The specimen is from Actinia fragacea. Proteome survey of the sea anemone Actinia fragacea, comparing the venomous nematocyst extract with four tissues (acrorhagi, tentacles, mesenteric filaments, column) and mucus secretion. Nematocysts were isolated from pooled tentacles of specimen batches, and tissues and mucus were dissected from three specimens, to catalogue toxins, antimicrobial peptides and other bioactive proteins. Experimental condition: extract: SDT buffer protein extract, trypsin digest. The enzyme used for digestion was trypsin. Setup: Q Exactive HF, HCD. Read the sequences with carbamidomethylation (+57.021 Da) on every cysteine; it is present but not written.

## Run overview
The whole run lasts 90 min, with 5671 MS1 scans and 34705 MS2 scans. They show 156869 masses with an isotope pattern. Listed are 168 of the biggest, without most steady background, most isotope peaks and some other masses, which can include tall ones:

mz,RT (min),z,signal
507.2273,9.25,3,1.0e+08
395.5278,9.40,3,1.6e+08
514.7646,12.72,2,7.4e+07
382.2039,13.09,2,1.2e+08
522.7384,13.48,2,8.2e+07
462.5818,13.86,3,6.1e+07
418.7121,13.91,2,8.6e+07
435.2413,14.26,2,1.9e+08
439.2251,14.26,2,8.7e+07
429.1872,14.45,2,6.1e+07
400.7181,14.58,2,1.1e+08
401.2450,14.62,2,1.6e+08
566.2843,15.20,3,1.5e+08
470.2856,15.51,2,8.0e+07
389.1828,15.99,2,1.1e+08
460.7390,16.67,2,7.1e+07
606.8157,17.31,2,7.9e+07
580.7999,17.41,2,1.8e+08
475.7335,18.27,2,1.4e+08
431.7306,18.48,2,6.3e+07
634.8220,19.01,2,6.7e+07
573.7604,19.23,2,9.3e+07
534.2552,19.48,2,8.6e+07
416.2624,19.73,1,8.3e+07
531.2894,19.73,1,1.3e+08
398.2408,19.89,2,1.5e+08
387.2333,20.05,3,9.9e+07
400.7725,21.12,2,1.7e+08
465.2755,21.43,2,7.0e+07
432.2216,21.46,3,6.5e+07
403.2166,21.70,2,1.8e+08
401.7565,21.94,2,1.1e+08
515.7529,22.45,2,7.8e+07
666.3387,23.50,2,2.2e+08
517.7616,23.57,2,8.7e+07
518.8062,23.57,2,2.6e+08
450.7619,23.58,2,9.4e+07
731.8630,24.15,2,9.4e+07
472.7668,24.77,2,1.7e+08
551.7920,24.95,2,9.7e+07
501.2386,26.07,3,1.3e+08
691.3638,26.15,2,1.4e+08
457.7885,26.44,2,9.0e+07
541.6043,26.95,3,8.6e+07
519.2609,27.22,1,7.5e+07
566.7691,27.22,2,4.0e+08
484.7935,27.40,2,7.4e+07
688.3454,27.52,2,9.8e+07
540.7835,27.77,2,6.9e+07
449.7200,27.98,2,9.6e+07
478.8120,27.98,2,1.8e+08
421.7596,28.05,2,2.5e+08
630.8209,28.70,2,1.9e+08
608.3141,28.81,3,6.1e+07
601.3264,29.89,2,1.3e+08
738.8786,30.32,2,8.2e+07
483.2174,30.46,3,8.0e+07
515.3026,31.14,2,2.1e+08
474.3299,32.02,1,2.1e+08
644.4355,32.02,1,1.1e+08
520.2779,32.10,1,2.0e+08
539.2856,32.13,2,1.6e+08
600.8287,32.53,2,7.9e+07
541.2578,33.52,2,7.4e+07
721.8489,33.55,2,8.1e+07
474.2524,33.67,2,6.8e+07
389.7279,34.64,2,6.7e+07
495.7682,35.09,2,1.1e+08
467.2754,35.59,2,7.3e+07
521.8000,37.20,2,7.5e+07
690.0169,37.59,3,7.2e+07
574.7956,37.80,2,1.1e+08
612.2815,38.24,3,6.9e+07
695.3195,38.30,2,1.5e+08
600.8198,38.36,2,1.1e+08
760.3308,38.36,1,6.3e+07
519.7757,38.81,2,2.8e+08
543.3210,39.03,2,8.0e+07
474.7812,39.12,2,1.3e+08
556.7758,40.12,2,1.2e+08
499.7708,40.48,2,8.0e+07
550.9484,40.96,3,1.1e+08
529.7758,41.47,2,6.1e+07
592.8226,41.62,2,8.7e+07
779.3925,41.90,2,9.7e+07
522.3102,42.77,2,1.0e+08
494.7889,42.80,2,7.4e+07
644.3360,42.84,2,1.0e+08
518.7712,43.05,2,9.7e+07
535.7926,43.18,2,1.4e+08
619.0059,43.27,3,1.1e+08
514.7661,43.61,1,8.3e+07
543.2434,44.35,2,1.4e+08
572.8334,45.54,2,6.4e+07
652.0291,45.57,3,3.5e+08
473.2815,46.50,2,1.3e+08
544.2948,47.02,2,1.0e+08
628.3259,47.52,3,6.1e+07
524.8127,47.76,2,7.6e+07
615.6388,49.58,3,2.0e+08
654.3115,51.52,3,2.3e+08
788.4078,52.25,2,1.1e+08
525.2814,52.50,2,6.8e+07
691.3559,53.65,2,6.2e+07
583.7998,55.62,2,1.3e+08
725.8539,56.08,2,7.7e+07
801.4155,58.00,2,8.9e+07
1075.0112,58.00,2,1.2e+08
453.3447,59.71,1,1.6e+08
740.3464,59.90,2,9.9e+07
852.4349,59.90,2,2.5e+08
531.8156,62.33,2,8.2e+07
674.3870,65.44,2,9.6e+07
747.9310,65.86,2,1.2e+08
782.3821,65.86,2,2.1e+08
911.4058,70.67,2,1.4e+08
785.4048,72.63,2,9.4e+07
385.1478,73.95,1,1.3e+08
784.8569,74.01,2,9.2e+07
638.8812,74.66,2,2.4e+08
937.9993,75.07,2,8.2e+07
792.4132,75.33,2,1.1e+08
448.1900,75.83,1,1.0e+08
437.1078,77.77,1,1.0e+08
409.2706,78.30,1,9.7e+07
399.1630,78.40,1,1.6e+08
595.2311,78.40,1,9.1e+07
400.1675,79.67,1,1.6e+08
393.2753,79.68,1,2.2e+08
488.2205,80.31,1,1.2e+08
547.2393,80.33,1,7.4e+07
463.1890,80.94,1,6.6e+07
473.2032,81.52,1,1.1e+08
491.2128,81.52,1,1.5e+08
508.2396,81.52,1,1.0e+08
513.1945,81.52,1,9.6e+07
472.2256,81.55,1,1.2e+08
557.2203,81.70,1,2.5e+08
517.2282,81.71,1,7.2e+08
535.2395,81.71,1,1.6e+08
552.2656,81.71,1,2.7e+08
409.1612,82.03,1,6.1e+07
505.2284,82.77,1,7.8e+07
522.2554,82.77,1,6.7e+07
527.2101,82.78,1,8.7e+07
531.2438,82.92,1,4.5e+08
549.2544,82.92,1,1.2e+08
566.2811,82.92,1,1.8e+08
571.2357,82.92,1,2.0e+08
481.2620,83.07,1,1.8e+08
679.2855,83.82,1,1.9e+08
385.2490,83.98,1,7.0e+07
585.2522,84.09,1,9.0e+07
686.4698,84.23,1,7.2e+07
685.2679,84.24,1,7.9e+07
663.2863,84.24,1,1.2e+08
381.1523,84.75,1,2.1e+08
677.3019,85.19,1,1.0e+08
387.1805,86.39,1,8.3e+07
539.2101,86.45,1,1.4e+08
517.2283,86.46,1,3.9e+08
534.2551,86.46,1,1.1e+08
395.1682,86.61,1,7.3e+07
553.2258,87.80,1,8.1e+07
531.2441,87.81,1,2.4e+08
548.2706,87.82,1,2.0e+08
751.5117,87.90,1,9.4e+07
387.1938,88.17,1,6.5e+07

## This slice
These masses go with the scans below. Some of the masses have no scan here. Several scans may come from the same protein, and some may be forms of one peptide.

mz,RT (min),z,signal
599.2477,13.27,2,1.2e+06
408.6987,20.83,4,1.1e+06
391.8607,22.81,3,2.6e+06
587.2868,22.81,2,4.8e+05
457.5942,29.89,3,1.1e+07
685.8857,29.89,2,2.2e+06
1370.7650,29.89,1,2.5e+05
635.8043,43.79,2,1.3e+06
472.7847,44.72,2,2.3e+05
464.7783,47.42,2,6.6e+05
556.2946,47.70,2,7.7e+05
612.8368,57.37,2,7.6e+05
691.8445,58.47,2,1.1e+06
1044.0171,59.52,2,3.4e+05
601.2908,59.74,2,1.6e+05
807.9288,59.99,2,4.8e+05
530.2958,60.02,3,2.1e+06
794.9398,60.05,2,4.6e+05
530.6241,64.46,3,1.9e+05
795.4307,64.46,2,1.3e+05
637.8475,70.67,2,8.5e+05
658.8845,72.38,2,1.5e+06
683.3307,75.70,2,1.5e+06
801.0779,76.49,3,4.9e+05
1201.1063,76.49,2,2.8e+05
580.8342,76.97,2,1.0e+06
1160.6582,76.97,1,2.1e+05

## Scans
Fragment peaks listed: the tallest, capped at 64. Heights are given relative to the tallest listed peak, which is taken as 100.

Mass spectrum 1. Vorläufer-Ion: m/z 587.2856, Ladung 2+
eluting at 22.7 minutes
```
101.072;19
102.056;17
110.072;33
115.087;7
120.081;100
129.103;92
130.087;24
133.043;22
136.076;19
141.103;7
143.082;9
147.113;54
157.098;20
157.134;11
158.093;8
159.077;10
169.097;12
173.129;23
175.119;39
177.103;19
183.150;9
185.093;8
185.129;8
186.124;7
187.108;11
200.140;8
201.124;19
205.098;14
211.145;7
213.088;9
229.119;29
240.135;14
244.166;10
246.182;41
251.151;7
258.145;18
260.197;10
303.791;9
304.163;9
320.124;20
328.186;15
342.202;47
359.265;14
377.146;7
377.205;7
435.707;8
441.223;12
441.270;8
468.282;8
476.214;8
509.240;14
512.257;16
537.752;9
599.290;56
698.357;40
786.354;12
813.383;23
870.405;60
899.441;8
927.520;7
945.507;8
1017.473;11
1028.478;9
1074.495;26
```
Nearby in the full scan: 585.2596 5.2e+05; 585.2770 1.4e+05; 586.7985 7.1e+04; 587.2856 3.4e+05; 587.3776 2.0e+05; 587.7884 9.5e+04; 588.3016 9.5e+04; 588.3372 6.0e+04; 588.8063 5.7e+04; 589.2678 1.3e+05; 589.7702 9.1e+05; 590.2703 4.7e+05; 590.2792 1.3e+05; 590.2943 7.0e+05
Ion assignments: 120.08: immonium F, 129.10: a2+, 870.41: b9+, 599.29: y5+, 698.36: y6+, 175.12: y1+, 110.07: immonium H, 1074.50: y10+, 813.38: y7+, 157.10: b2+, 320.12: internal FGD, 177.10: internal GF-CO, 258.15: internal VSA, 102.06: immonium E, 512.26: y4+, 205.10: internal GF, 509.24: y9++, 240.14: internal VSA-H2O, 441.22: y3+, 169.10: internal VS-H2O, 1017.47: y9+, 187.11: internal VS, 159.08: internal SA, 537.75: y10++, 304.16: b3+, 435.71: b9++, 476.21: b5+, 158.09: y1-NH3+, 377.15: internal GFGD
Peptide candidates:
1. VGFGDVSAHER (near certain)

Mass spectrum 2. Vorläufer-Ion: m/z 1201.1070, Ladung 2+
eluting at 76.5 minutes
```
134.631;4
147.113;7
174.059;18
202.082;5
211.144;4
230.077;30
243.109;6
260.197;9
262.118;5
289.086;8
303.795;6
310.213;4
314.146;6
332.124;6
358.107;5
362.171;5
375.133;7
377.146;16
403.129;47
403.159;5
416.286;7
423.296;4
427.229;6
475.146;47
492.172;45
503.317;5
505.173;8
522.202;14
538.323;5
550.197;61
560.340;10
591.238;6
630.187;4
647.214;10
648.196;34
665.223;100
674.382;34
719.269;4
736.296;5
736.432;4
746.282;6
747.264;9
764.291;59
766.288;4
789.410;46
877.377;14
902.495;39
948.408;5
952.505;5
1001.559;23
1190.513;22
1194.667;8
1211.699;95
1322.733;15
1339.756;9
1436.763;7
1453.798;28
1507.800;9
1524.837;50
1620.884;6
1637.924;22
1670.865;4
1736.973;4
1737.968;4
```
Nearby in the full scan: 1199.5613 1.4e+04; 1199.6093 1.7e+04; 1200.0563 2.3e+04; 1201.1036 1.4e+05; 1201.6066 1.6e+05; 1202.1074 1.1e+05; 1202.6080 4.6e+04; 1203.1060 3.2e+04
Ion assignments: 665.22: b5+, 1211.70: y12+, 550.20: b4+, 764.29: b6+, 1524.84: y15+, 403.13: b3+, 789.41: y8+, 492.17: internal DNFD, 902.50: y9+, 674.38: y7+, 648.20: b5-NH3+, 230.08: internal DN, 1453.80: y14+, 1001.56: y10+, 1637.92: y16+, 1190.51: b10+, 174.06: b1+, 377.15: internal DNF, 1322.73: y13-NH3+, 522.20: a4+, 877.38: b7+, 560.34: y6+, 647.21: b5-H2O+, 1339.76: y13+, 260.20: y2+, 747.26: b6-NH3+, 1507.80: y15-NH3+, 1194.67: y12-NH3+, 289.09: b2+, 375.13: a3+, 416.29: y4+, 147.11: y1+, 1436.76: y14-NH3+, 1620.88: y16-NH3+, 427.23: internal IANQ, 314.15: internal ANQ, 746.28: b6-H2O+, 243.11: internal NQ, 736.30: a6+, 538.32: internal PIVID, 503.32: y5+, 202.08: internal GSG, 362.17: internal FDV, 948.41: b8+, 262.12: internal NF, 310.21: internal PIV, 423.30: internal PIVI, 211.14: internal PI
Peptide candidates:
1. (+42.01)-MDNFDVIANQPIVIDNGSGVIK (near certain)

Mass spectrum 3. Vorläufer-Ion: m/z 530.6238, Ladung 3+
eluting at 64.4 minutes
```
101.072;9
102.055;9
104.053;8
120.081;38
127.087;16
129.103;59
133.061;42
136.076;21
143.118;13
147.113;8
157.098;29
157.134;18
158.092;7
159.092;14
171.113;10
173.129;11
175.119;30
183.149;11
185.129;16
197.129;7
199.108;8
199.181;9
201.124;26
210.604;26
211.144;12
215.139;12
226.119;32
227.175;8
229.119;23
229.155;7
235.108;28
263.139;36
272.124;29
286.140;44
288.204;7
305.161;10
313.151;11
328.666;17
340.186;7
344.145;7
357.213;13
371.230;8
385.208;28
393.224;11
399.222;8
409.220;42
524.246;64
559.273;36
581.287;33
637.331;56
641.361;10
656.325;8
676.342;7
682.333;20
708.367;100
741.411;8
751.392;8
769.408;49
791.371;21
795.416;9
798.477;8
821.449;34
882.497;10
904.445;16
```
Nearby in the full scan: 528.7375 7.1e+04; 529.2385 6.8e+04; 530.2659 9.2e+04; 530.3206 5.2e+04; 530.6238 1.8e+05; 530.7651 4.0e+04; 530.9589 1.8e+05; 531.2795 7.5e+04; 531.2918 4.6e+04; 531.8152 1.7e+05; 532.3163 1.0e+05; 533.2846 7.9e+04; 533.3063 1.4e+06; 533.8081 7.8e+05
Ion assignments: 708.37: y6+, 524.25: y4+, 637.33: y5+, 769.41: b7+, 409.22: y3+, 120.08: immonium F, 559.27: b5+, 821.45: y7+, 175.12: y1+, 385.21: b7++, 235.11: internal SF, 201.12: internal DL-CO, 229.12: internal DL, 157.13: internal IA-CO, 328.67: b6++, 185.13: internal IA, 211.14: internal LP, 183.15: internal LP-CO, 313.15: b3-H2O+, 882.50: b8+, 305.16: y2-NH3+, 199.18: internal LI-CO, 741.41: a7+, 656.33: b6+, 199.11: b2-NH3+, 227.18: internal LI, 751.39: b7-H2O+, 158.09: y1-NH3+, 344.15: internal N(+0.98)DL
Peptide candidates:
1. SKN(+0.98)DLPLIAIDSFR (very likely)

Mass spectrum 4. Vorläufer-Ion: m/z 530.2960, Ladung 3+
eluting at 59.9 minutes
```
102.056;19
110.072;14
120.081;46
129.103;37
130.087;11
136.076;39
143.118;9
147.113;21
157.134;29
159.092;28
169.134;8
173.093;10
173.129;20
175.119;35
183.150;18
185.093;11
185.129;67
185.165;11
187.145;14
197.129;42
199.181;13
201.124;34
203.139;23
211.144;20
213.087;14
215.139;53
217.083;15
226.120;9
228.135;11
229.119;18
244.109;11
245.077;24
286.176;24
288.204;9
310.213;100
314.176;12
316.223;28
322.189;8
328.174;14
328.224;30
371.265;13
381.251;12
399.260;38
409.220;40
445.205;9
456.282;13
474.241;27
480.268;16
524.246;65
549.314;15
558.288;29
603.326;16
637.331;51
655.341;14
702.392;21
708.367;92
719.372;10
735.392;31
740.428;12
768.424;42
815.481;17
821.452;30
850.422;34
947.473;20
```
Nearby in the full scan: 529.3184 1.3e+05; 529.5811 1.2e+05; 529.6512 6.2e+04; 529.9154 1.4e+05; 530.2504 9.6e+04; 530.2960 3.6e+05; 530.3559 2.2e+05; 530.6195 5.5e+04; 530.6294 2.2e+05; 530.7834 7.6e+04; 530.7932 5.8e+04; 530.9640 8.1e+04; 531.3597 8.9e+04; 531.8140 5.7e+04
Relative to scan 3, the neutral mass is about 0.98 Da lighter. Shared peaks include that scan's y1+, y3+, y4+, y5+, y6+ and y7+. Moved by the same mass, divided by the ion's charge: scan 3's b5+ to 558.29, b6+ to 655.34, b6++ to 328.17, b7+ to 768.42.
Ion assignments: 708.37: y6+, 524.25: y4+, 637.33: y5+, 120.08: immonium F, 768.42: b7+, 409.22: y3+, 175.12: y1+, 821.45: y7+, 558.29: b5+, 328.17: b6++, 655.34: b6+, 740.43: a7+, 445.21: b4+, 322.19: y2+
Peptide candidates:
1. SKNDLPLIAIDSFR (near certain)
Further peaks fit a co-eluting peptide: IPDWFLNR, 2+, precursor 530.78. Ions: 211.14: b2+, 549.31: y4+, 735.39: y5+, 850.42: y6+, 947.47: y7+

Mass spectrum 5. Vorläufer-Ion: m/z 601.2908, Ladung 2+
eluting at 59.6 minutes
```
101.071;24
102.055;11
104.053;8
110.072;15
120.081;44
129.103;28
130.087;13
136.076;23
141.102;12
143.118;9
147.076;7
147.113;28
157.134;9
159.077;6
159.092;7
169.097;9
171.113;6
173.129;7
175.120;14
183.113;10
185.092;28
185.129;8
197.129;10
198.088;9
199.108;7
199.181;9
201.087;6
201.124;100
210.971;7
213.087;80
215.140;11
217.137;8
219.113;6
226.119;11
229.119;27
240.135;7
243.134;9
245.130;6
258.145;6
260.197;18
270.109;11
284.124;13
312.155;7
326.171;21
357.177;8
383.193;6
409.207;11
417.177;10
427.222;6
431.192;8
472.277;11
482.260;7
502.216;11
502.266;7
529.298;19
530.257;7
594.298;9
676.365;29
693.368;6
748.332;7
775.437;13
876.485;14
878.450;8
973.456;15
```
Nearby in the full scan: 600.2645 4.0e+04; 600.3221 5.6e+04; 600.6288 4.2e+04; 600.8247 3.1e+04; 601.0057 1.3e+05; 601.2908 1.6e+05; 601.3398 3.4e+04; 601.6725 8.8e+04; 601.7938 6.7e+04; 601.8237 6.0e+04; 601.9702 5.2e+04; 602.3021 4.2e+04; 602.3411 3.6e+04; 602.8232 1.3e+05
Ion assignments: 201.12: a2+, 120.08: immonium F, 129.10: y1-H2O+, 147.11: y1+, 229.12: b2+, 973.46: y9+, 130.09: y1-NH3+, 502.22: b5+, 482.26: y4+
Peptide candidates:
1. DIASDAFSTFK (toss-up)

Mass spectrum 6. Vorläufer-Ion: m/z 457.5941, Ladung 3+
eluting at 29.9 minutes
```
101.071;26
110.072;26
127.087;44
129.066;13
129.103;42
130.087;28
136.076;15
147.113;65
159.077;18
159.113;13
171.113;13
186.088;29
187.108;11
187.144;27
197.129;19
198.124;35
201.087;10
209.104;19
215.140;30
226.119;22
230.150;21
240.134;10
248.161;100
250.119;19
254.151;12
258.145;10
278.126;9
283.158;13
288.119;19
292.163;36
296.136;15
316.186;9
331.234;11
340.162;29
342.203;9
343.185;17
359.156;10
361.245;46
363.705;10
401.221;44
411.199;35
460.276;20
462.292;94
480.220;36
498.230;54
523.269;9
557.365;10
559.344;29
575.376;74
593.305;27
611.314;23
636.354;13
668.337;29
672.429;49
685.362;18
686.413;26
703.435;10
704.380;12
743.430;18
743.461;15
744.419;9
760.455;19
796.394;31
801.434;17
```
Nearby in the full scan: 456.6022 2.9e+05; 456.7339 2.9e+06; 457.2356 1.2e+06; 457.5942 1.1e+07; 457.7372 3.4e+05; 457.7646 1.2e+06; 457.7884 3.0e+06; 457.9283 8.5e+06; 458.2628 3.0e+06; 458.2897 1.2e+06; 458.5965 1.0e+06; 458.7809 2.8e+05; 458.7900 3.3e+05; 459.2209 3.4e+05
Ion assignments: 248.16: y2+, 462.29: y4+, 575.38: y5+, 147.11: y1+, 498.23: b5+, 361.25: y3+, 129.10: y1-H2O+, 480.22: b5-H2O+, 411.20: b4+, 796.39: b8+, 215.14: internal LT, 668.34: b7+, 186.09: internal GQ, 340.16: b3+, 130.09: y1-NH3+, 187.14: internal LT-CO, 593.31: b6-H2O+, 686.41: y6-NH3+, 101.07: immonium Q, 110.07: immonium H, 611.31: b6+, 230.15: y2-H2O+, 760.46: y7+, 197.13: internal LT-H2O, 209.10: internal HA, 159.08: internal AS, 743.43: y7-NH3+, 296.14: internal HAS, 171.11: internal LG, 557.37: y5-H2O+, 703.44: y6+, 258.15: internal SLG, 240.13: internal SLG-H2O, 278.13: internal HAS-H2O, 316.19: internal TLT
Peptide candidates:
1. TTHASLGQLTLTK (near certain)

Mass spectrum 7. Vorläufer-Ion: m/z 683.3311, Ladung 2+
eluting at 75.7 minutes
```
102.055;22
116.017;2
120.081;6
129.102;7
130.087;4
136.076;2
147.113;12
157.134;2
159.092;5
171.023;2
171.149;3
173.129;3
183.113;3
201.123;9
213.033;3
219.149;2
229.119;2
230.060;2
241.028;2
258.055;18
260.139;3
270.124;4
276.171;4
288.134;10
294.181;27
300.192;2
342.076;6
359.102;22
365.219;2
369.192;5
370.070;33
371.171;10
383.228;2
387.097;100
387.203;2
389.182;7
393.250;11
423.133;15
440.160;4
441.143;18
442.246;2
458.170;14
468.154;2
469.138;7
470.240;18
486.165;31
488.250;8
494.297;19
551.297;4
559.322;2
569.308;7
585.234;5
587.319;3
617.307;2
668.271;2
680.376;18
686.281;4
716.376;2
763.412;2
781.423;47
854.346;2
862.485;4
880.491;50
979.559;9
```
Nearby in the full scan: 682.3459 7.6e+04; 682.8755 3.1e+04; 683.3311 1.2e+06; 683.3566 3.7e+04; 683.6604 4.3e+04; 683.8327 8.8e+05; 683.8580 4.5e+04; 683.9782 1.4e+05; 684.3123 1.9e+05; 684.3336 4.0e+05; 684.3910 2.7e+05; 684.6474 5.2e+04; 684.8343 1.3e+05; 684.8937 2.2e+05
Ion assignments: 387.10: b3+, 880.49: y7+, 781.42: y6+, 370.07: b3-NH3+, 486.17: b4+, 294.18: y2+, 359.10: a3+, 102.06: immonium E, 494.30: y4+, 258.06: b2+, 680.38: y5+, 458.17: a4+, 147.11: y1+, 393.25: y3+, 288.13: internal TW, 371.17: internal TWT-H2O, 979.56: y8+, 201.12: internal VT, 488.25: internal VTWT, 389.18: internal TWT, 129.10: y1-H2O+, 469.14: b4-NH3+, 120.08: immonium F, 369.19: internal VTW-H2O, 585.23: b5+, 159.09: immonium W, 130.09: y1-NH3+, 270.12: internal TW-H2O, 276.17: y2-H2O+, 862.49: y7-H2O+, 686.28: b6+, 260.14: internal TW-CO, 183.11: internal VT-H2O, 173.13: internal VT-CO, 241.03: b2-NH3+, 229.12: internal EV, 668.27: b6-H2O+, 854.35: b7-H2O+, 230.06: a2+, 387.20: internal VTW, 763.41: y6-H2O+, 468.15: b4-H2O+, 300.19: internal VVT
Peptide candidates:
1. CN(-17.03)EVVTWTVFK (likely)

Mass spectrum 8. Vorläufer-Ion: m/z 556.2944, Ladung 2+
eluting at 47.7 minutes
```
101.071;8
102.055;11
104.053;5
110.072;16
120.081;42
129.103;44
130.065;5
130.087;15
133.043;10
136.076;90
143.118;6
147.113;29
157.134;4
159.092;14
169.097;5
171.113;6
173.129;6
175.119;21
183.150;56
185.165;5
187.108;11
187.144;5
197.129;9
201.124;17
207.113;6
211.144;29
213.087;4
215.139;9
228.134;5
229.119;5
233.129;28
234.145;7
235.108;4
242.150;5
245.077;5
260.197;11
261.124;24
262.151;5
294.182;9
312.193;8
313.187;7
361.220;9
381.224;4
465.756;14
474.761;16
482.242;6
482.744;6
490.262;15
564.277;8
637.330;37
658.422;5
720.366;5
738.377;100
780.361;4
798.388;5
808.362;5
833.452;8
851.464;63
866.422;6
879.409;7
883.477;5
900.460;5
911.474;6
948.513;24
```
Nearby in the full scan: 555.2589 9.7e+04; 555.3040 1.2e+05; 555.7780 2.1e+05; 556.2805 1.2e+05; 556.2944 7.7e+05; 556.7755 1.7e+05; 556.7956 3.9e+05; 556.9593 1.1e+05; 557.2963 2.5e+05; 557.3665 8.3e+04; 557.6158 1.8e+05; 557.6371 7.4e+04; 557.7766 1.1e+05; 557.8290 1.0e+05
Ion assignments: 738.38: y6+, 136.08: immonium Y, 851.46: y7+, 183.15: internal PL-CO, 120.08: immonium F, 637.33: y5+, 211.14: internal PL, 233.13: a2+, 261.12: b2+, 948.51: y8+, 175.12: y1+, 201.12: internal EV-CO, 474.76: y8++, 490.26: y4+, 465.76: y8-H2O++, 102.06: immonium E, 187.11: internal VS, 294.18: internal PLT-H2O, 361.22: y3+, 215.14: internal LT, 197.13: internal LT-H2O, 312.19: internal PLT, 833.45: y7-H2O+, 187.14: internal LT-CO, 720.37: y6-H2O+, 262.15: y2+, 169.10: internal VS-H2O, 229.12: internal EV
Peptide candidates:
1. YPLTFEVSR (near certain)

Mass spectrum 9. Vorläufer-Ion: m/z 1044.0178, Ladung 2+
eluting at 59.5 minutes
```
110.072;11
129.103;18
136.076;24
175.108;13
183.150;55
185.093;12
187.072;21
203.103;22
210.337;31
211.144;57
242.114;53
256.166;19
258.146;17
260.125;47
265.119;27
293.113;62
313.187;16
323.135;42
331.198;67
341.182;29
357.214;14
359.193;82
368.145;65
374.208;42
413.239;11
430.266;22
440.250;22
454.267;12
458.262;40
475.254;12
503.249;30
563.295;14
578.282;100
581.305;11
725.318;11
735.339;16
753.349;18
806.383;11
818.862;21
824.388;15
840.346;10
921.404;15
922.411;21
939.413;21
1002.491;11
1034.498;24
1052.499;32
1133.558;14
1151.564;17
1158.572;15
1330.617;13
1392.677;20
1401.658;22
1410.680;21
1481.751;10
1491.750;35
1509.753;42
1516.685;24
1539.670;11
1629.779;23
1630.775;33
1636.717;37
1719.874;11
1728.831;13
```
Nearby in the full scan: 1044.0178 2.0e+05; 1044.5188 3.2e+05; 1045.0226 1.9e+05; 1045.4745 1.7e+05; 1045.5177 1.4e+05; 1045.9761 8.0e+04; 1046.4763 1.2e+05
Ion assignments: 578.28: y5+, 359.19: b4+, 331.20: a4+, 368.15: y3+, 293.11: internal YE, 211.14: internal PI, 183.15: internal PI-CO, 242.11: b3-H2O+, 260.13: b3+, 1509.75: b16+, 374.21: internal PIY, 458.26: b5+, 1491.75: b16-H2O+, 1630.78: y16+ isotope, 503.25: internal PIYE, 341.18: b4-H2O+, 265.12: internal YE-CO, 1516.69: y15+, 136.08: immonium Y, 1629.78: y16+, 430.27: a5+, 203.10: b2+, 440.25: b5-H2O+, 1401.66: y14+, 187.07: y2-H2O+, 1410.68: b15+, 1392.68: b15-H2O+, 256.17: internal GVV, 258.15: internal TGV, 1158.57: y11+, 357.21: internal TGVV, 1728.83: y17+, 1330.62: y13+, 175.11: a2+, 185.09: b2-H2O+, 806.38: y16-H2O++, 1002.49: y9+, 1719.87: b18+, 110.07: immonium H, 1481.75: a16+
Peptide candidates:
1. TTGVVLDAGDGVTHSVPIYEG (near certain)

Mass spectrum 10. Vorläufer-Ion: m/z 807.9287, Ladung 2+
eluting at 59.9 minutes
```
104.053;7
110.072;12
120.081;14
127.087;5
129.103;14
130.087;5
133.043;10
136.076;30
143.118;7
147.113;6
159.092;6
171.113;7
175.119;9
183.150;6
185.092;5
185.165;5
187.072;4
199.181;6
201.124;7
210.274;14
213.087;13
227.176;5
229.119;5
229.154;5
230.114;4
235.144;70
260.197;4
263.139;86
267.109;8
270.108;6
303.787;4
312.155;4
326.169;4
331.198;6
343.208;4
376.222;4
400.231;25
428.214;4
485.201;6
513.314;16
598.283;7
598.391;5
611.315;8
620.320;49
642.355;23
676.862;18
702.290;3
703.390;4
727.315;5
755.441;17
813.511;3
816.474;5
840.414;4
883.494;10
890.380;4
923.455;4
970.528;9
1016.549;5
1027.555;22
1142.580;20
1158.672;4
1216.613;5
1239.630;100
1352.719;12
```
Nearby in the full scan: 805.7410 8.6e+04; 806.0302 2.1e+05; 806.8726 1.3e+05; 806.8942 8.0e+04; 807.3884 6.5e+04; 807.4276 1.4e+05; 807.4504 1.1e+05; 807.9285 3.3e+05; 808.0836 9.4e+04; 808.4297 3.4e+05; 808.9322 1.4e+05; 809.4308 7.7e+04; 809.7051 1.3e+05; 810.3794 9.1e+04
Ion assignments: 1239.63: y12+, 263.14: b2+, 235.14: a2+, 620.32: y12++, 136.08: immonium Y, 400.23: y4+, 642.36: y6+, 1027.56: y10+, 1142.58: y11+, 676.86: y13++, 755.44: y7+, 513.31: y5+, 213.09: internal PD, 1352.72: y13+, 883.49: y8+, 175.12: y1+, 970.53: y9+, 611.32: y12-H2O++, 171.11: internal IG, 598.28: internal PDGSQI, 143.12: internal IG-CO, 485.20: internal PDGSQ, 270.11: internal PDG, 185.09: internal PD-CO, 343.21: y3+, 376.22: b3+, 326.17: internal LPD
Peptide candidates:
1. YVLPDGSQIEIGPAR (near certain)

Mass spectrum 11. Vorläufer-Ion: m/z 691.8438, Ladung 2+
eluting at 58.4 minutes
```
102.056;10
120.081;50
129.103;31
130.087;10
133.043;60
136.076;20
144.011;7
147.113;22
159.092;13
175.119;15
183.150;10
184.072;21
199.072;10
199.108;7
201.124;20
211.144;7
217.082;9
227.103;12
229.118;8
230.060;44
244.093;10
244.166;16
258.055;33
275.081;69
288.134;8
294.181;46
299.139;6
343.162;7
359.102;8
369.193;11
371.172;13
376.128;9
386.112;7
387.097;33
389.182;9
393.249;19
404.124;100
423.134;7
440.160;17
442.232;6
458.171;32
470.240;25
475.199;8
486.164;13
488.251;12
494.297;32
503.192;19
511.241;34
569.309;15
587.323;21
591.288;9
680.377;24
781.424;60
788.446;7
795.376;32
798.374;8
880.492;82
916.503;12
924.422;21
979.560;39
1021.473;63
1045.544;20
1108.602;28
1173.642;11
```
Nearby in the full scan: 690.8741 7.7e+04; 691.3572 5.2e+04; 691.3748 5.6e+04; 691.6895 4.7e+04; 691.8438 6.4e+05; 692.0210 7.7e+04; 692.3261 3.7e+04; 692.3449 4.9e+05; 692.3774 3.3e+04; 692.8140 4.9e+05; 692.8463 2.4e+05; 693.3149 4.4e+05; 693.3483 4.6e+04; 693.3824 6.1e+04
Ion assignments: 404.12: b3+, 880.49: y7+, 275.08: b2+, 133.04: a1+, 781.42: y6+, 120.08: immonium F, 294.18: y2+, 979.56: y8+, 258.06: b2-NH3+, 387.10: b3-NH3+, 494.30: y4+, 129.10: y1-H2O+, 1108.60: y9+, 680.38: y5+, 147.11: y1+, 201.12: internal VT, 393.25: y3+, 503.19: b4+, 159.09: immonium W, 371.17: internal TWT-H2O, 486.16: b4-NH3+, 488.25: internal VTWT, 102.06: immonium E, 244.09: internal NE, 130.09: y1-NH3+, 376.13: a3+, 389.18: internal TWT, 475.20: a4+, 288.13: internal TW, 229.12: internal EV, 343.16: internal NEV, 386.11: b3-H2O+, 442.23: internal NEVV
Peptide candidates:
1. CNEVVTWTVFK (near certain)
Further peaks fit a co-eluting peptide: ESFPEGFTWER, 2+, precursor 692.81. Ions: 175.12: y1+, 217.08: b2+, 591.29: y4+, 795.38: y6+, 924.42: y7+, 1021.47: y8+

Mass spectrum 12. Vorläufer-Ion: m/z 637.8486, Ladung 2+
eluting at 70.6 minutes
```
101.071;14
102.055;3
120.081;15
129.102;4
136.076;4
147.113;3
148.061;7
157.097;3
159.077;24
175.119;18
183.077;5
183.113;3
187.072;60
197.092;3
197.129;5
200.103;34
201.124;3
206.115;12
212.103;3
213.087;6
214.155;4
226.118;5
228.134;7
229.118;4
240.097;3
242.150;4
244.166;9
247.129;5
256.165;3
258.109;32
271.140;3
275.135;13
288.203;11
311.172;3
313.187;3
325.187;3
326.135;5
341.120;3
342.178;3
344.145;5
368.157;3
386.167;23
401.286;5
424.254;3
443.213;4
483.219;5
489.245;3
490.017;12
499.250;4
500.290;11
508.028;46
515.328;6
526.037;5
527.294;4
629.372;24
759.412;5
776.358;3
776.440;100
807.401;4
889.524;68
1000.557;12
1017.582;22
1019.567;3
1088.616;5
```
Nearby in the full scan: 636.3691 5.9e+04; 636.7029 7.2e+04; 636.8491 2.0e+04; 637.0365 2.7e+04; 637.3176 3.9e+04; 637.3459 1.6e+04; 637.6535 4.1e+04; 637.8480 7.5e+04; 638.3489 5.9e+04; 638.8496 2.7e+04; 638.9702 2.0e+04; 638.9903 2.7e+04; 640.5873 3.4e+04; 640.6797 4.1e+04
Ion assignments: 776.44: y6+, 889.52: y7+, 187.07: b2+, 200.10: internal AQ, 258.11: b3+, 629.37: y5+, 159.08: a2+, 386.17: b4+, 1017.58: y8+, 175.12: y1+, 120.08: immonium F, 101.07: immonium Q, 1000.56: y8-NH3+, 288.20: y2+, 228.13: internal NI, 515.33: y4+, 1088.62: y9+, 759.41: y6-NH3+, 401.29: y3+, 499.25: b5+, 242.15: internal QI, 214.16: internal QI-CO, 313.19: internal AQI, 240.10: b3-H2O+, 368.16: b4-H2O+, 342.18: internal NNI, 489.25: internal IFNN, 271.14: internal AAQ
Peptide candidates:
1. DAAQIFNNILR (near certain)

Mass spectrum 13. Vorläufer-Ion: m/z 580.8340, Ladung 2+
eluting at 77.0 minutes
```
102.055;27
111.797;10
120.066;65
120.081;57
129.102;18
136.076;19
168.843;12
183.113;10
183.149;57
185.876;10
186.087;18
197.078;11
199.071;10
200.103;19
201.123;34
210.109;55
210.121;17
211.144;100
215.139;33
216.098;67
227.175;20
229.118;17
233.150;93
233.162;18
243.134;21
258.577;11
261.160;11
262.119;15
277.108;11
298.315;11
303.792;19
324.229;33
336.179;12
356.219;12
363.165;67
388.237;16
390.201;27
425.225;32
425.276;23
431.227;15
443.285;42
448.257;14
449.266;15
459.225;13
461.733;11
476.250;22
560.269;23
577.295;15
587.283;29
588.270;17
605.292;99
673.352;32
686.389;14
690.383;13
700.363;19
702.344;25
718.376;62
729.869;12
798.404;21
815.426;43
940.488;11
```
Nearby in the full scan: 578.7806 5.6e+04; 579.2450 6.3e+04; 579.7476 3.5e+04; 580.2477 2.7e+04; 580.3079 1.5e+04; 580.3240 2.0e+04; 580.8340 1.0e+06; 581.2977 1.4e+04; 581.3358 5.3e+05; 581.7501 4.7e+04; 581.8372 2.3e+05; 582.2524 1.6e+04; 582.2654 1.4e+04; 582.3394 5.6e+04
Ion assignments: 211.14: internal IP, 605.29: b5+, 233.15: y2+, 216.10: b2+, 363.17: b3+, 120.07: y1+, 718.38: b6+, 120.08: immonium F, 183.15: internal IP-CO, 815.43: b7+, 443.29: y4+, 324.23: internal IPI, 215.14: y2-H2O+, 587.28: b5-H2O+, 102.06: y1-H2O+, 390.20: internal FLE, 425.28: y4-H2O+, 476.25: b4+, 243.13: internal LE, 798.40: b7-NH3+, 227.18: internal II, 700.36: b6-H2O+, 233.16: internal FL-CO, 588.27: b5-NH3+, 577.30: a5+, 262.12: internal NF, 448.26: a4+, 459.23: b4-NH3+, 690.38: a6+, 356.22: internal LEI, 261.16: internal FL, 199.07: b2-NH3+
Peptide candidates:
1. TNFLEIPIIT (near certain)

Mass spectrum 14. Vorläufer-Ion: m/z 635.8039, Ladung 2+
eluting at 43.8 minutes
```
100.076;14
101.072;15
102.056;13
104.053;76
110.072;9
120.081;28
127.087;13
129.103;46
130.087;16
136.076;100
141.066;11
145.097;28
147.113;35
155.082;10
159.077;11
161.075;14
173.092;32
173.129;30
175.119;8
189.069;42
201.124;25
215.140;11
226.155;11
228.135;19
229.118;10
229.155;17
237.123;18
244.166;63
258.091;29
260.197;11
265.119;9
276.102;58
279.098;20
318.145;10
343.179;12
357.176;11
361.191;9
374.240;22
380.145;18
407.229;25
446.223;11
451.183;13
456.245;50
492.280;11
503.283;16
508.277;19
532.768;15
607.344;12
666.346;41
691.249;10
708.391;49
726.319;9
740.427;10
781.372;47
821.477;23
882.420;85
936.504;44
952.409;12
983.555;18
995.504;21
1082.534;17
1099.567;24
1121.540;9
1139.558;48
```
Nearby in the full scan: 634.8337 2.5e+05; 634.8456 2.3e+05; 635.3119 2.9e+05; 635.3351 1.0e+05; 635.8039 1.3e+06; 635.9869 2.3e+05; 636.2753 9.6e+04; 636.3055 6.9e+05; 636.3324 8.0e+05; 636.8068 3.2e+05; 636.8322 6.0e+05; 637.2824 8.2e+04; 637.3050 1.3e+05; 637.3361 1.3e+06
Ion assignments: 136.08: immonium Y, 882.42: y7+, 104.05: immonium M, 276.10: b3+, 1139.56: y10+, 781.37: y6+, 129.10: y1-H2O+, 189.07: b2+, 666.35: y5+, 147.11: y1+, 173.13: internal SL-CO, 258.09: b3-H2O+, 201.12: internal SL, 374.24: y3+, 995.50: y8+, 279.10: internal DY, 228.14: internal NL, 380.15: internal TDY, 1082.53: y9+, 503.28: y4+, 130.09: y1-NH3+, 532.77: y9-H2O++, 161.08: a2+, 102.06: immonium E, 260.20: y2+, 215.14: internal LT, 357.18: internal ENL, 1121.54: y10-H2O+
Peptide candidates:
1. MGSLTDYENLK (near certain)

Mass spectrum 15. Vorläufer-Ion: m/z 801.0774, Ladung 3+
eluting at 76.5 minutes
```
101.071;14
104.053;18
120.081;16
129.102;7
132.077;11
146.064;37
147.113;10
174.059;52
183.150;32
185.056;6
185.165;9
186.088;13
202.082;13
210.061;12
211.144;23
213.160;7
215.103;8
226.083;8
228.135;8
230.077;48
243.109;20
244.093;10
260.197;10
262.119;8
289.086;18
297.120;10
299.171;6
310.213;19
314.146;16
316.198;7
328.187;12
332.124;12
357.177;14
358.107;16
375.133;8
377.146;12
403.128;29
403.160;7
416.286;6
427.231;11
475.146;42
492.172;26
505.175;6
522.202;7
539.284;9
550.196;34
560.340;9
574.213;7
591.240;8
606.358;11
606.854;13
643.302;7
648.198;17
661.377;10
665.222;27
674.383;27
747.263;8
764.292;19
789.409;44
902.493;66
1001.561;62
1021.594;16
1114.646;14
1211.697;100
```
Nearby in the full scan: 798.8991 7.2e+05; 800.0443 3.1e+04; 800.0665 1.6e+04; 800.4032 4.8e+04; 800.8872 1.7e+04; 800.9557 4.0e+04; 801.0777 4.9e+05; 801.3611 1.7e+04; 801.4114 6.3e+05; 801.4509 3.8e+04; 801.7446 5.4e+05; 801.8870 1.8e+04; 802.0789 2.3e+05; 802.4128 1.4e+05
The same neutral mass as scan 2, in a different charge state and at about the same time. The peaks in common include scan 2's y2+, y4+, y6+, y7+, y8+, y9+, y10+ and y12+.
Ion assignments: 1211.70: y12+, 902.49: y9+, 1001.56: y10+, 174.06: b1+, 230.08: internal DN, 789.41: y8+, 146.06: a1+, 550.20: b4+, 183.15: internal PI-CO, 403.13: b3+, 665.22: b5+, 674.38: y7+, 492.17: internal DNFD, 211.14: internal PI, 243.11: internal NQ, 764.29: b6+, 310.21: internal PIV, 104.05: immonium M, 289.09: b2+, 648.20: b5-NH3+, 314.15: internal ANQ, 120.08: immonium F, 1114.65: y11+, 101.07: immonium Q, 606.85: y12++ isotope, 186.09: internal AN, 202.08: internal GSG, 377.15: internal DNF, 328.19: internal DVI, 606.36: y12++, 427.23: internal IANQ, 661.38: y13-H2O++, 260.20: y2+, 147.11: y1+, 185.17: internal VI-CO, 560.34: y6+, 215.10: internal DV, 375.13: a3+, 262.12: internal NF, 747.26: b6-NH3+, 522.20: a4+, 213.16: internal VI, 129.10: y1-H2O+, 299.17: internal IAN, 416.29: y4+
Peptide candidates:
1. (+42.01)-MDNFDVIANQPIVIDNGSGVIK (near certain)

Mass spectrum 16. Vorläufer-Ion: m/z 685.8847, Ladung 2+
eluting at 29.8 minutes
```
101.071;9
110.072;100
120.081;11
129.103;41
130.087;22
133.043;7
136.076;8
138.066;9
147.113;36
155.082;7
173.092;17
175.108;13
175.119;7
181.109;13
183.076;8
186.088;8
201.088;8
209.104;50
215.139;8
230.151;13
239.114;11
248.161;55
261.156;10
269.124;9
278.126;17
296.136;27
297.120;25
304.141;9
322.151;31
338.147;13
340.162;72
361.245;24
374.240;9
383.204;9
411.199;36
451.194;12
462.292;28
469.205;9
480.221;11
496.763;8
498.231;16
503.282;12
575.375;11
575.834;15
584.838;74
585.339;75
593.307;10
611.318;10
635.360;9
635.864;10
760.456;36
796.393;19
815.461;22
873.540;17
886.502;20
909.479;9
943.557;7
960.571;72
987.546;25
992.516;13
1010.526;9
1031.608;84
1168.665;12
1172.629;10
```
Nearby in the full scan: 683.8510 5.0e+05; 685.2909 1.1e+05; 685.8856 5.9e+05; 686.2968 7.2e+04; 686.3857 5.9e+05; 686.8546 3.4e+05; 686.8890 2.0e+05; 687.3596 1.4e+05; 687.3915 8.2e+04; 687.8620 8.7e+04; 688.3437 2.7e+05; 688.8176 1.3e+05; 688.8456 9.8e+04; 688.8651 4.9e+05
Same neutral mass as scan 6, at another charge and at about the same time. Recurring here: scan 6's b6+, b8+, y1+, y2+, y3+, y4+, y5+ and y7+.
Ion assignments: 110.07: immonium H, 1031.61: y10+, 585.34: y11++ isotope, 584.84: y11++, 960.57: y9+, 340.16: b3+, 248.16: y2+, 209.10: internal HA, 129.10: y1-H2O+, 147.11: y1+, 760.46: y7+, 411.20: b4+, 322.15: b3-H2O+, 462.29: y4+, 296.14: internal HAS, 361.25: y3+, 130.09: y1-NH3+, 796.39: b8+, 873.54: y8+, 278.13: internal HAS-H2O, 498.23: b5+, 575.83: y11-H2O++, 230.15: y2-H2O+, 175.11: a2+, 992.52: b10-H2O+, 181.11: internal HA-CO, 1168.67: y11+, 575.38: y5+, 480.22: b5-H2O+, 239.11: internal TH, 593.31: b6-H2O+, 635.86: y12++ isotope, 611.32: b6+, 909.48: b9+, 101.07: immonium Q, 1010.53: b10+, 383.20: a4+, 635.36: y12++, 496.76: b10-H2O++, 186.09: internal GQ, 215.14: internal LT
Peptide candidates:
1. TTHASLGQLTLTK (near certain)

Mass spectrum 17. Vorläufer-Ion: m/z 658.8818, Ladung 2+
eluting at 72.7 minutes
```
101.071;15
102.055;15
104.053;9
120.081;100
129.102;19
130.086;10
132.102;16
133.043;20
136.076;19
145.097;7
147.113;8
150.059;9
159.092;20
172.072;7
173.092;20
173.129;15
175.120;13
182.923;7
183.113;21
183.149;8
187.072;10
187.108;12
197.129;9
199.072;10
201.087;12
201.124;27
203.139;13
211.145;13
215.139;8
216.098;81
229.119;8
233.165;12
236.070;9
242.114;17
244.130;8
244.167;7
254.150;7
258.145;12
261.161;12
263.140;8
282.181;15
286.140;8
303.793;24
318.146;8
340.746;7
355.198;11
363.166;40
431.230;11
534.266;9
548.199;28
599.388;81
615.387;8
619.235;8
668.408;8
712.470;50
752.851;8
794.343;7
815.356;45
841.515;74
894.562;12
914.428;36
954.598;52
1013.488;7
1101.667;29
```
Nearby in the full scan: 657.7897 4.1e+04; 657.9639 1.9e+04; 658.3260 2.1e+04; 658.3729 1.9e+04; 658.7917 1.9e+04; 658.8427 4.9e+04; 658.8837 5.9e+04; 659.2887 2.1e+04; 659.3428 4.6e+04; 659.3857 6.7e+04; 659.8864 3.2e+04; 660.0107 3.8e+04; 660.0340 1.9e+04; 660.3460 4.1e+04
Relative to scan 13, this peptide measures about 156.10 Da heavier. Recurring here: that scan's b2+ and b3+. Shifted by that mass: that scan's y4+ to 599.39 (y5+ here).
Ion assignments: 120.08: immonium F, 216.10: b2+, 599.39: y5+, 841.52: y7+, 954.60: y8+, 712.47: y6+, 363.17: b3+, 1101.67: y9+, 102.06: immonium E, 175.12: y1+, 211.15: internal IP, 233.17: internal FL-CO, 261.16: internal FL, 199.07: b2-NH3+, 197.13: internal IT-H2O, 183.15: internal IP-CO, 215.14: internal IT
Peptide candidates:
1. TNFLEIPIITR (near certain)

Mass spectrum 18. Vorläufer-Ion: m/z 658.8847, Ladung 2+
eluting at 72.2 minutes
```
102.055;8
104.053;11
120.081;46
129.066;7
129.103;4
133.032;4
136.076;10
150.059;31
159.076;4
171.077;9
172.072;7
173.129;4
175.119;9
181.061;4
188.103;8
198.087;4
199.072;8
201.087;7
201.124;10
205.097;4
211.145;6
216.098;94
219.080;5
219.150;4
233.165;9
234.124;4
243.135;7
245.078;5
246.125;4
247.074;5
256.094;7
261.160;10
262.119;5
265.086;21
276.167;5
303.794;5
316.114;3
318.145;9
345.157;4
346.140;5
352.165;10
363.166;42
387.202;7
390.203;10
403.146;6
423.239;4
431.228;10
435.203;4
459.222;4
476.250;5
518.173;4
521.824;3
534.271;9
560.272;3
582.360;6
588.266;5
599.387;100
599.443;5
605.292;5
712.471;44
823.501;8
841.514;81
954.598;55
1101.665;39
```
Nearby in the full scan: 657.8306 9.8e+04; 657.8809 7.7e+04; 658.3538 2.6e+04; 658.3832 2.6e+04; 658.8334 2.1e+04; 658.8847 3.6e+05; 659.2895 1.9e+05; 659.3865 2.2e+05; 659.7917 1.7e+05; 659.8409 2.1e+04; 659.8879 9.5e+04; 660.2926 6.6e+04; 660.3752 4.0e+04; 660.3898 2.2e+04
Same precursor as scan 17. The peaks in common include scan 17's b2+, b3+, y1+, y5+, y6+, y7+, y8+ and y9+.
Ion assignments: 599.39: y5+, 216.10: b2+, 841.51: y7+, 954.60: y8+, 120.08: immonium F, 712.47: y6+, 363.17: b3+, 1101.67: y9+, 261.16: internal FL, 390.20: internal FLE, 233.17: internal FL-CO, 175.12: y1+, 102.06: immonium E, 188.10: a2+, 823.50: y7-H2O+, 199.07: b2-NH3+, 243.14: internal LE, 582.36: y5-NH3+, 211.15: internal IP, 605.29: b5+, 476.25: b4+, 262.12: internal NF, 276.17: y2+, 346.14: b3-NH3+, 588.27: b5-NH3+, 459.22: b4-NH3+, 198.09: b2-H2O+, 234.12: internal NF-CO, 345.16: b3-H2O+
Peptide candidates:
1. TNFLEIPIITR (near certain)

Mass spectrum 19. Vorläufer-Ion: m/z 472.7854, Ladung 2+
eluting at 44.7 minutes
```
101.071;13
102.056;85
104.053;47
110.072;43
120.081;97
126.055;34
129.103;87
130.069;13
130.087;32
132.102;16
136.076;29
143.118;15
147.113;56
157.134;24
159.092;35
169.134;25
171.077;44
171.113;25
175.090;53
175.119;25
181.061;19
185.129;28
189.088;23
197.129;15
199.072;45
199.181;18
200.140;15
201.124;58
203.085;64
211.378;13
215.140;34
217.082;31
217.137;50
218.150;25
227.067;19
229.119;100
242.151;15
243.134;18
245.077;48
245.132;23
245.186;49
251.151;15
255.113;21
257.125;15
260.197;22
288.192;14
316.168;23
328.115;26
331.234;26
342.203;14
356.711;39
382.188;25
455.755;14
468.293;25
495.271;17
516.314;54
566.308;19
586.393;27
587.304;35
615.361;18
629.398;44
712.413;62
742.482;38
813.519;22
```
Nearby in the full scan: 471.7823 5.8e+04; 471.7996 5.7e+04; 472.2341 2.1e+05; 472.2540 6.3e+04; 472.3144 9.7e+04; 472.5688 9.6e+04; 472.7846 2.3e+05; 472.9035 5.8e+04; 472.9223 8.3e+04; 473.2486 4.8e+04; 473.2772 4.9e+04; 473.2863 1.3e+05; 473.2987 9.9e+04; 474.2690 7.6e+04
Ion assignments: 129.10: y1-H2O+, 203.09: b2+, 147.11: y1+, 516.31: y5+, 175.09: a2+, 104.05: immonium M, 629.40: y6+, 742.48: y7+, 130.09: y1-NH3+, 331.23: y3+, 316.17: b3+, 813.52: y8+, 260.20: y2+, 257.13: internal GQA, 101.07: immonium Q
Peptide candidates:
1. MALLGQALK (near certain)

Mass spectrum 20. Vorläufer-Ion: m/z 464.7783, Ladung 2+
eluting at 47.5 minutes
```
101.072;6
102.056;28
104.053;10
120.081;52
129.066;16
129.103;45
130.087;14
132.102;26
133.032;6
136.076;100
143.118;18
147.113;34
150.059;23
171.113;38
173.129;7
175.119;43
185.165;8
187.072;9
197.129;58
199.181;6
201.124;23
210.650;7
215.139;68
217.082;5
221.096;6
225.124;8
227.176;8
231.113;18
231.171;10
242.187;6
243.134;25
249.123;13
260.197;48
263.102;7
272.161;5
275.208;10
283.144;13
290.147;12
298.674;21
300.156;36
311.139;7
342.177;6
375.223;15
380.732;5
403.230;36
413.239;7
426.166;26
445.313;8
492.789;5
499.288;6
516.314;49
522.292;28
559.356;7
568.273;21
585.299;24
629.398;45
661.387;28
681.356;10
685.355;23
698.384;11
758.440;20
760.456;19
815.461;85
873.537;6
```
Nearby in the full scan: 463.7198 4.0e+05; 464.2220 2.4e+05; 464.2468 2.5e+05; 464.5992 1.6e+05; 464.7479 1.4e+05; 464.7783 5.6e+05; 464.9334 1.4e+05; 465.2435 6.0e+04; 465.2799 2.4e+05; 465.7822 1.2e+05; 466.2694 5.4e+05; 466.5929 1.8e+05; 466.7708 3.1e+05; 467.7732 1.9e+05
Ion assignments: 815.46: y7+, 516.31: y4+, 629.40: y5+, 175.12: y1+, 171.11: b2+, 300.16: b3+, 403.23: y3+, 102.06: immonium E, 758.44: y6+, 143.12: a2+, 290.15: y2+, 413.24: b4+, 499.29: y4-NH3+, 272.16: a3+
Peptide candidates:
1. LGELLLDR (near certain)

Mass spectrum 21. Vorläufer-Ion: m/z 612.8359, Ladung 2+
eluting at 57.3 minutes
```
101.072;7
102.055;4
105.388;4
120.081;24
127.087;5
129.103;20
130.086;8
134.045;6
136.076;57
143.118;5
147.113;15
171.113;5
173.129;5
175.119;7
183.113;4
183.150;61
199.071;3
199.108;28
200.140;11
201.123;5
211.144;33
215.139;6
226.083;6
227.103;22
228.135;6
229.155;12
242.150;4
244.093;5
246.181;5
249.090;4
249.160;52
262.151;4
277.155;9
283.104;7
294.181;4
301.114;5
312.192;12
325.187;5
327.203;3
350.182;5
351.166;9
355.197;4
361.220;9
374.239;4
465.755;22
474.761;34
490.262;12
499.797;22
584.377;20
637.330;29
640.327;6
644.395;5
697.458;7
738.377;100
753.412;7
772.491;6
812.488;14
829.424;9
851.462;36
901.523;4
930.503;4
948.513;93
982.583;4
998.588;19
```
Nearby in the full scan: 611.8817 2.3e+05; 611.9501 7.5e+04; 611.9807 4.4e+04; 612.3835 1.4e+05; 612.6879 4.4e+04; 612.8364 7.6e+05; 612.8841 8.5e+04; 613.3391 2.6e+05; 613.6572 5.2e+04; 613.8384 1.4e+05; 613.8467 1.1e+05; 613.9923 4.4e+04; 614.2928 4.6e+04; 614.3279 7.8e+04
Compared with scan 8, this peptide measures about 113.08 Da heavier. Shared peaks include scan 8's y2+, y3+, y4+, y5+, y6+, y7+, y8+ and y8++.
Ion assignments: 738.38: y6+, 948.51: y8+, 183.15: internal PL-CO, 136.08: immonium Y, 249.16: a2+, 851.46: y7+, 474.76: y8++, 211.14: internal PL, 637.33: y5+, 120.08: immonium F, 465.76: y8-H2O++, 312.19: internal PLT, 490.26: y4+, 361.22: y3+, 277.16: b2+, 175.12: y1+, 215.14: internal LT, 930.50: y8-H2O+, 294.18: internal PLT-H2O, 262.15: y2+, 102.06: immonium E
Peptide candidates:
1. LYPLTFEVSR (near certain)
Further peaks fit a co-eluting peptide: ENGIDLPINIK, 2+, precursor 613.34. Ions: 147.11: y1+, 244.09: b2+, 301.11: b3+, 374.24: y3+, 584.38: y5+, 697.46: y6+, 812.49: y7+

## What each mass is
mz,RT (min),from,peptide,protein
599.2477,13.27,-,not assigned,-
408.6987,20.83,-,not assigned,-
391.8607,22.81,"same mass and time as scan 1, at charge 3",VGFGDVSAHER,Endoplasmic reticulum resident protein 44-like (A0A6P8IZQ9)
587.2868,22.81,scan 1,VGFGDVSAHER,Endoplasmic reticulum resident protein 44-like (A0A6P8IZQ9)
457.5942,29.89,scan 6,TTHASLGQLTLTK,Carbonic anhydrase (A0A6P8HPC0)
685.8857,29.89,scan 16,TTHASLGQLTLTK,Carbonic anhydrase (A0A6P8HPC0)
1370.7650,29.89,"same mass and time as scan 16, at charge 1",TTHASLGQLTLTK,Carbonic anhydrase (A0A6P8HPC0)
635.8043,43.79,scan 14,MGSLTDYENLK,Endoplasmic reticulum resident protein 44-like (A0A6P8IZQ9)
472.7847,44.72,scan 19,MALLGQALK,WD40 repeat-containing protein SMU1 (A0A6P8J0N8)
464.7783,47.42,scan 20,LGELLLDR,Calcium-binding protein 39-like (A0A6P8HMB5)
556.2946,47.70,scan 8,YPLTFEVSR,Hemocytin-like (A0A6P8I2A7)
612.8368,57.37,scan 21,LYPLTFEVSR,Hemocytin-like (A0A6P8I2A7)
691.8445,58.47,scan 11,CNEVVTWTVFK,Carbonic anhydrase (A0A6P8HPC0)
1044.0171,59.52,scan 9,TTGVVLDAGDGVTHSVPIYEG,Alpha-centractin (A0A6P8IJV0)
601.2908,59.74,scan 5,DIASDAFSTFK (uncertain),"Calcium-binding protein 39-like (A0A6P8HMB5), if the peptide is right"
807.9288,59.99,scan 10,YVLPDGSQIEIGPAR,Alpha-centractin (A0A6P8IJV0)
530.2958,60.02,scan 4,SKNDLPLIAIDSFR,Endoplasmic reticulum resident protein 44-like (A0A6P8IZQ9)
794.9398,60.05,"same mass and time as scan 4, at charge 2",SKNDLPLIAIDSFR,Endoplasmic reticulum resident protein 44-like (A0A6P8IZQ9)
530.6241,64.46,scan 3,SKN(+0.98)DLPLIAIDSFR,Endoplasmic reticulum resident protein 44-like (A0A6P8IZQ9)
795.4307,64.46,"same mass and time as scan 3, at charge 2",SKN(+0.98)DLPLIAIDSFR,Endoplasmic reticulum resident protein 44-like (A0A6P8IZQ9)
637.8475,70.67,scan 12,DAAQIFNNILR,Calcium-binding protein 39-like (A0A6P8HMB5)
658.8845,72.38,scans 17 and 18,TNFLEIPIITR,Hemocytin-like (A0A6P8I2A7)
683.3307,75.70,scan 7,CN(-17.03)EVVTWTVFK (uncertain),"Carbonic anhydrase (A0A6P8HPC0), if the peptide is right"
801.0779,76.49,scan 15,(+42.01)-MDNFDVIANQPIVIDNGSGVIK,Alpha-centractin (A0A6P8IJV0)
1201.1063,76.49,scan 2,(+42.01)-MDNFDVIANQPIVIDNGSGVIK,Alpha-centractin (A0A6P8IJV0)
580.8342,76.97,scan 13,TNFLEIPIIT,Hemocytin-like (A0A6P8I2A7)
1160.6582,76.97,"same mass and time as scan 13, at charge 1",TNFLEIPIIT,Hemocytin-like (A0A6P8I2A7)

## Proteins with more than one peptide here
- Scans 1, 3, 4 and 14: 3 peptides of Endoplasmic reticulum resident protein 44-like (LOC116306711, A0A6P8IZQ9, Actinia tenebrosa). These scans cover residues 186-196, 218-228 and 308-321 of its 430 residues.
- Scans 2, 9, 10 and 15: 3 peptides of Alpha-centractin (LOC116301964, A0A6P8IJV0, Actinia tenebrosa). These scans cover residues 1-22, 153-173 and 241-255 of its 376 residues.
- Scans 6, 11 and 16: 2 peptides of Carbonic anhydrase (LOC116293598, A0A6P8HPC0, Actinia tenebrosa). These scans cover residues 63-75 and 231-241 of its 318 residues. Scan 7 may belong here too.
- Scans 8, 13, 17, 18 and 21: 4 peptides of Hemocytin-like (LOC116295340, A0A6P8I2A7, Actinia tenebrosa). These scans cover residues 139-149 and 309-318 of its 648 residues.
- Scans 12 and 20: 2 peptides of Calcium-binding protein 39-like (LOC116294103, A0A6P8HMB5, Actinia tenebrosa). These scans cover residues 96-106 and 232-239 of its 335 residues. Scan 5 may belong here too.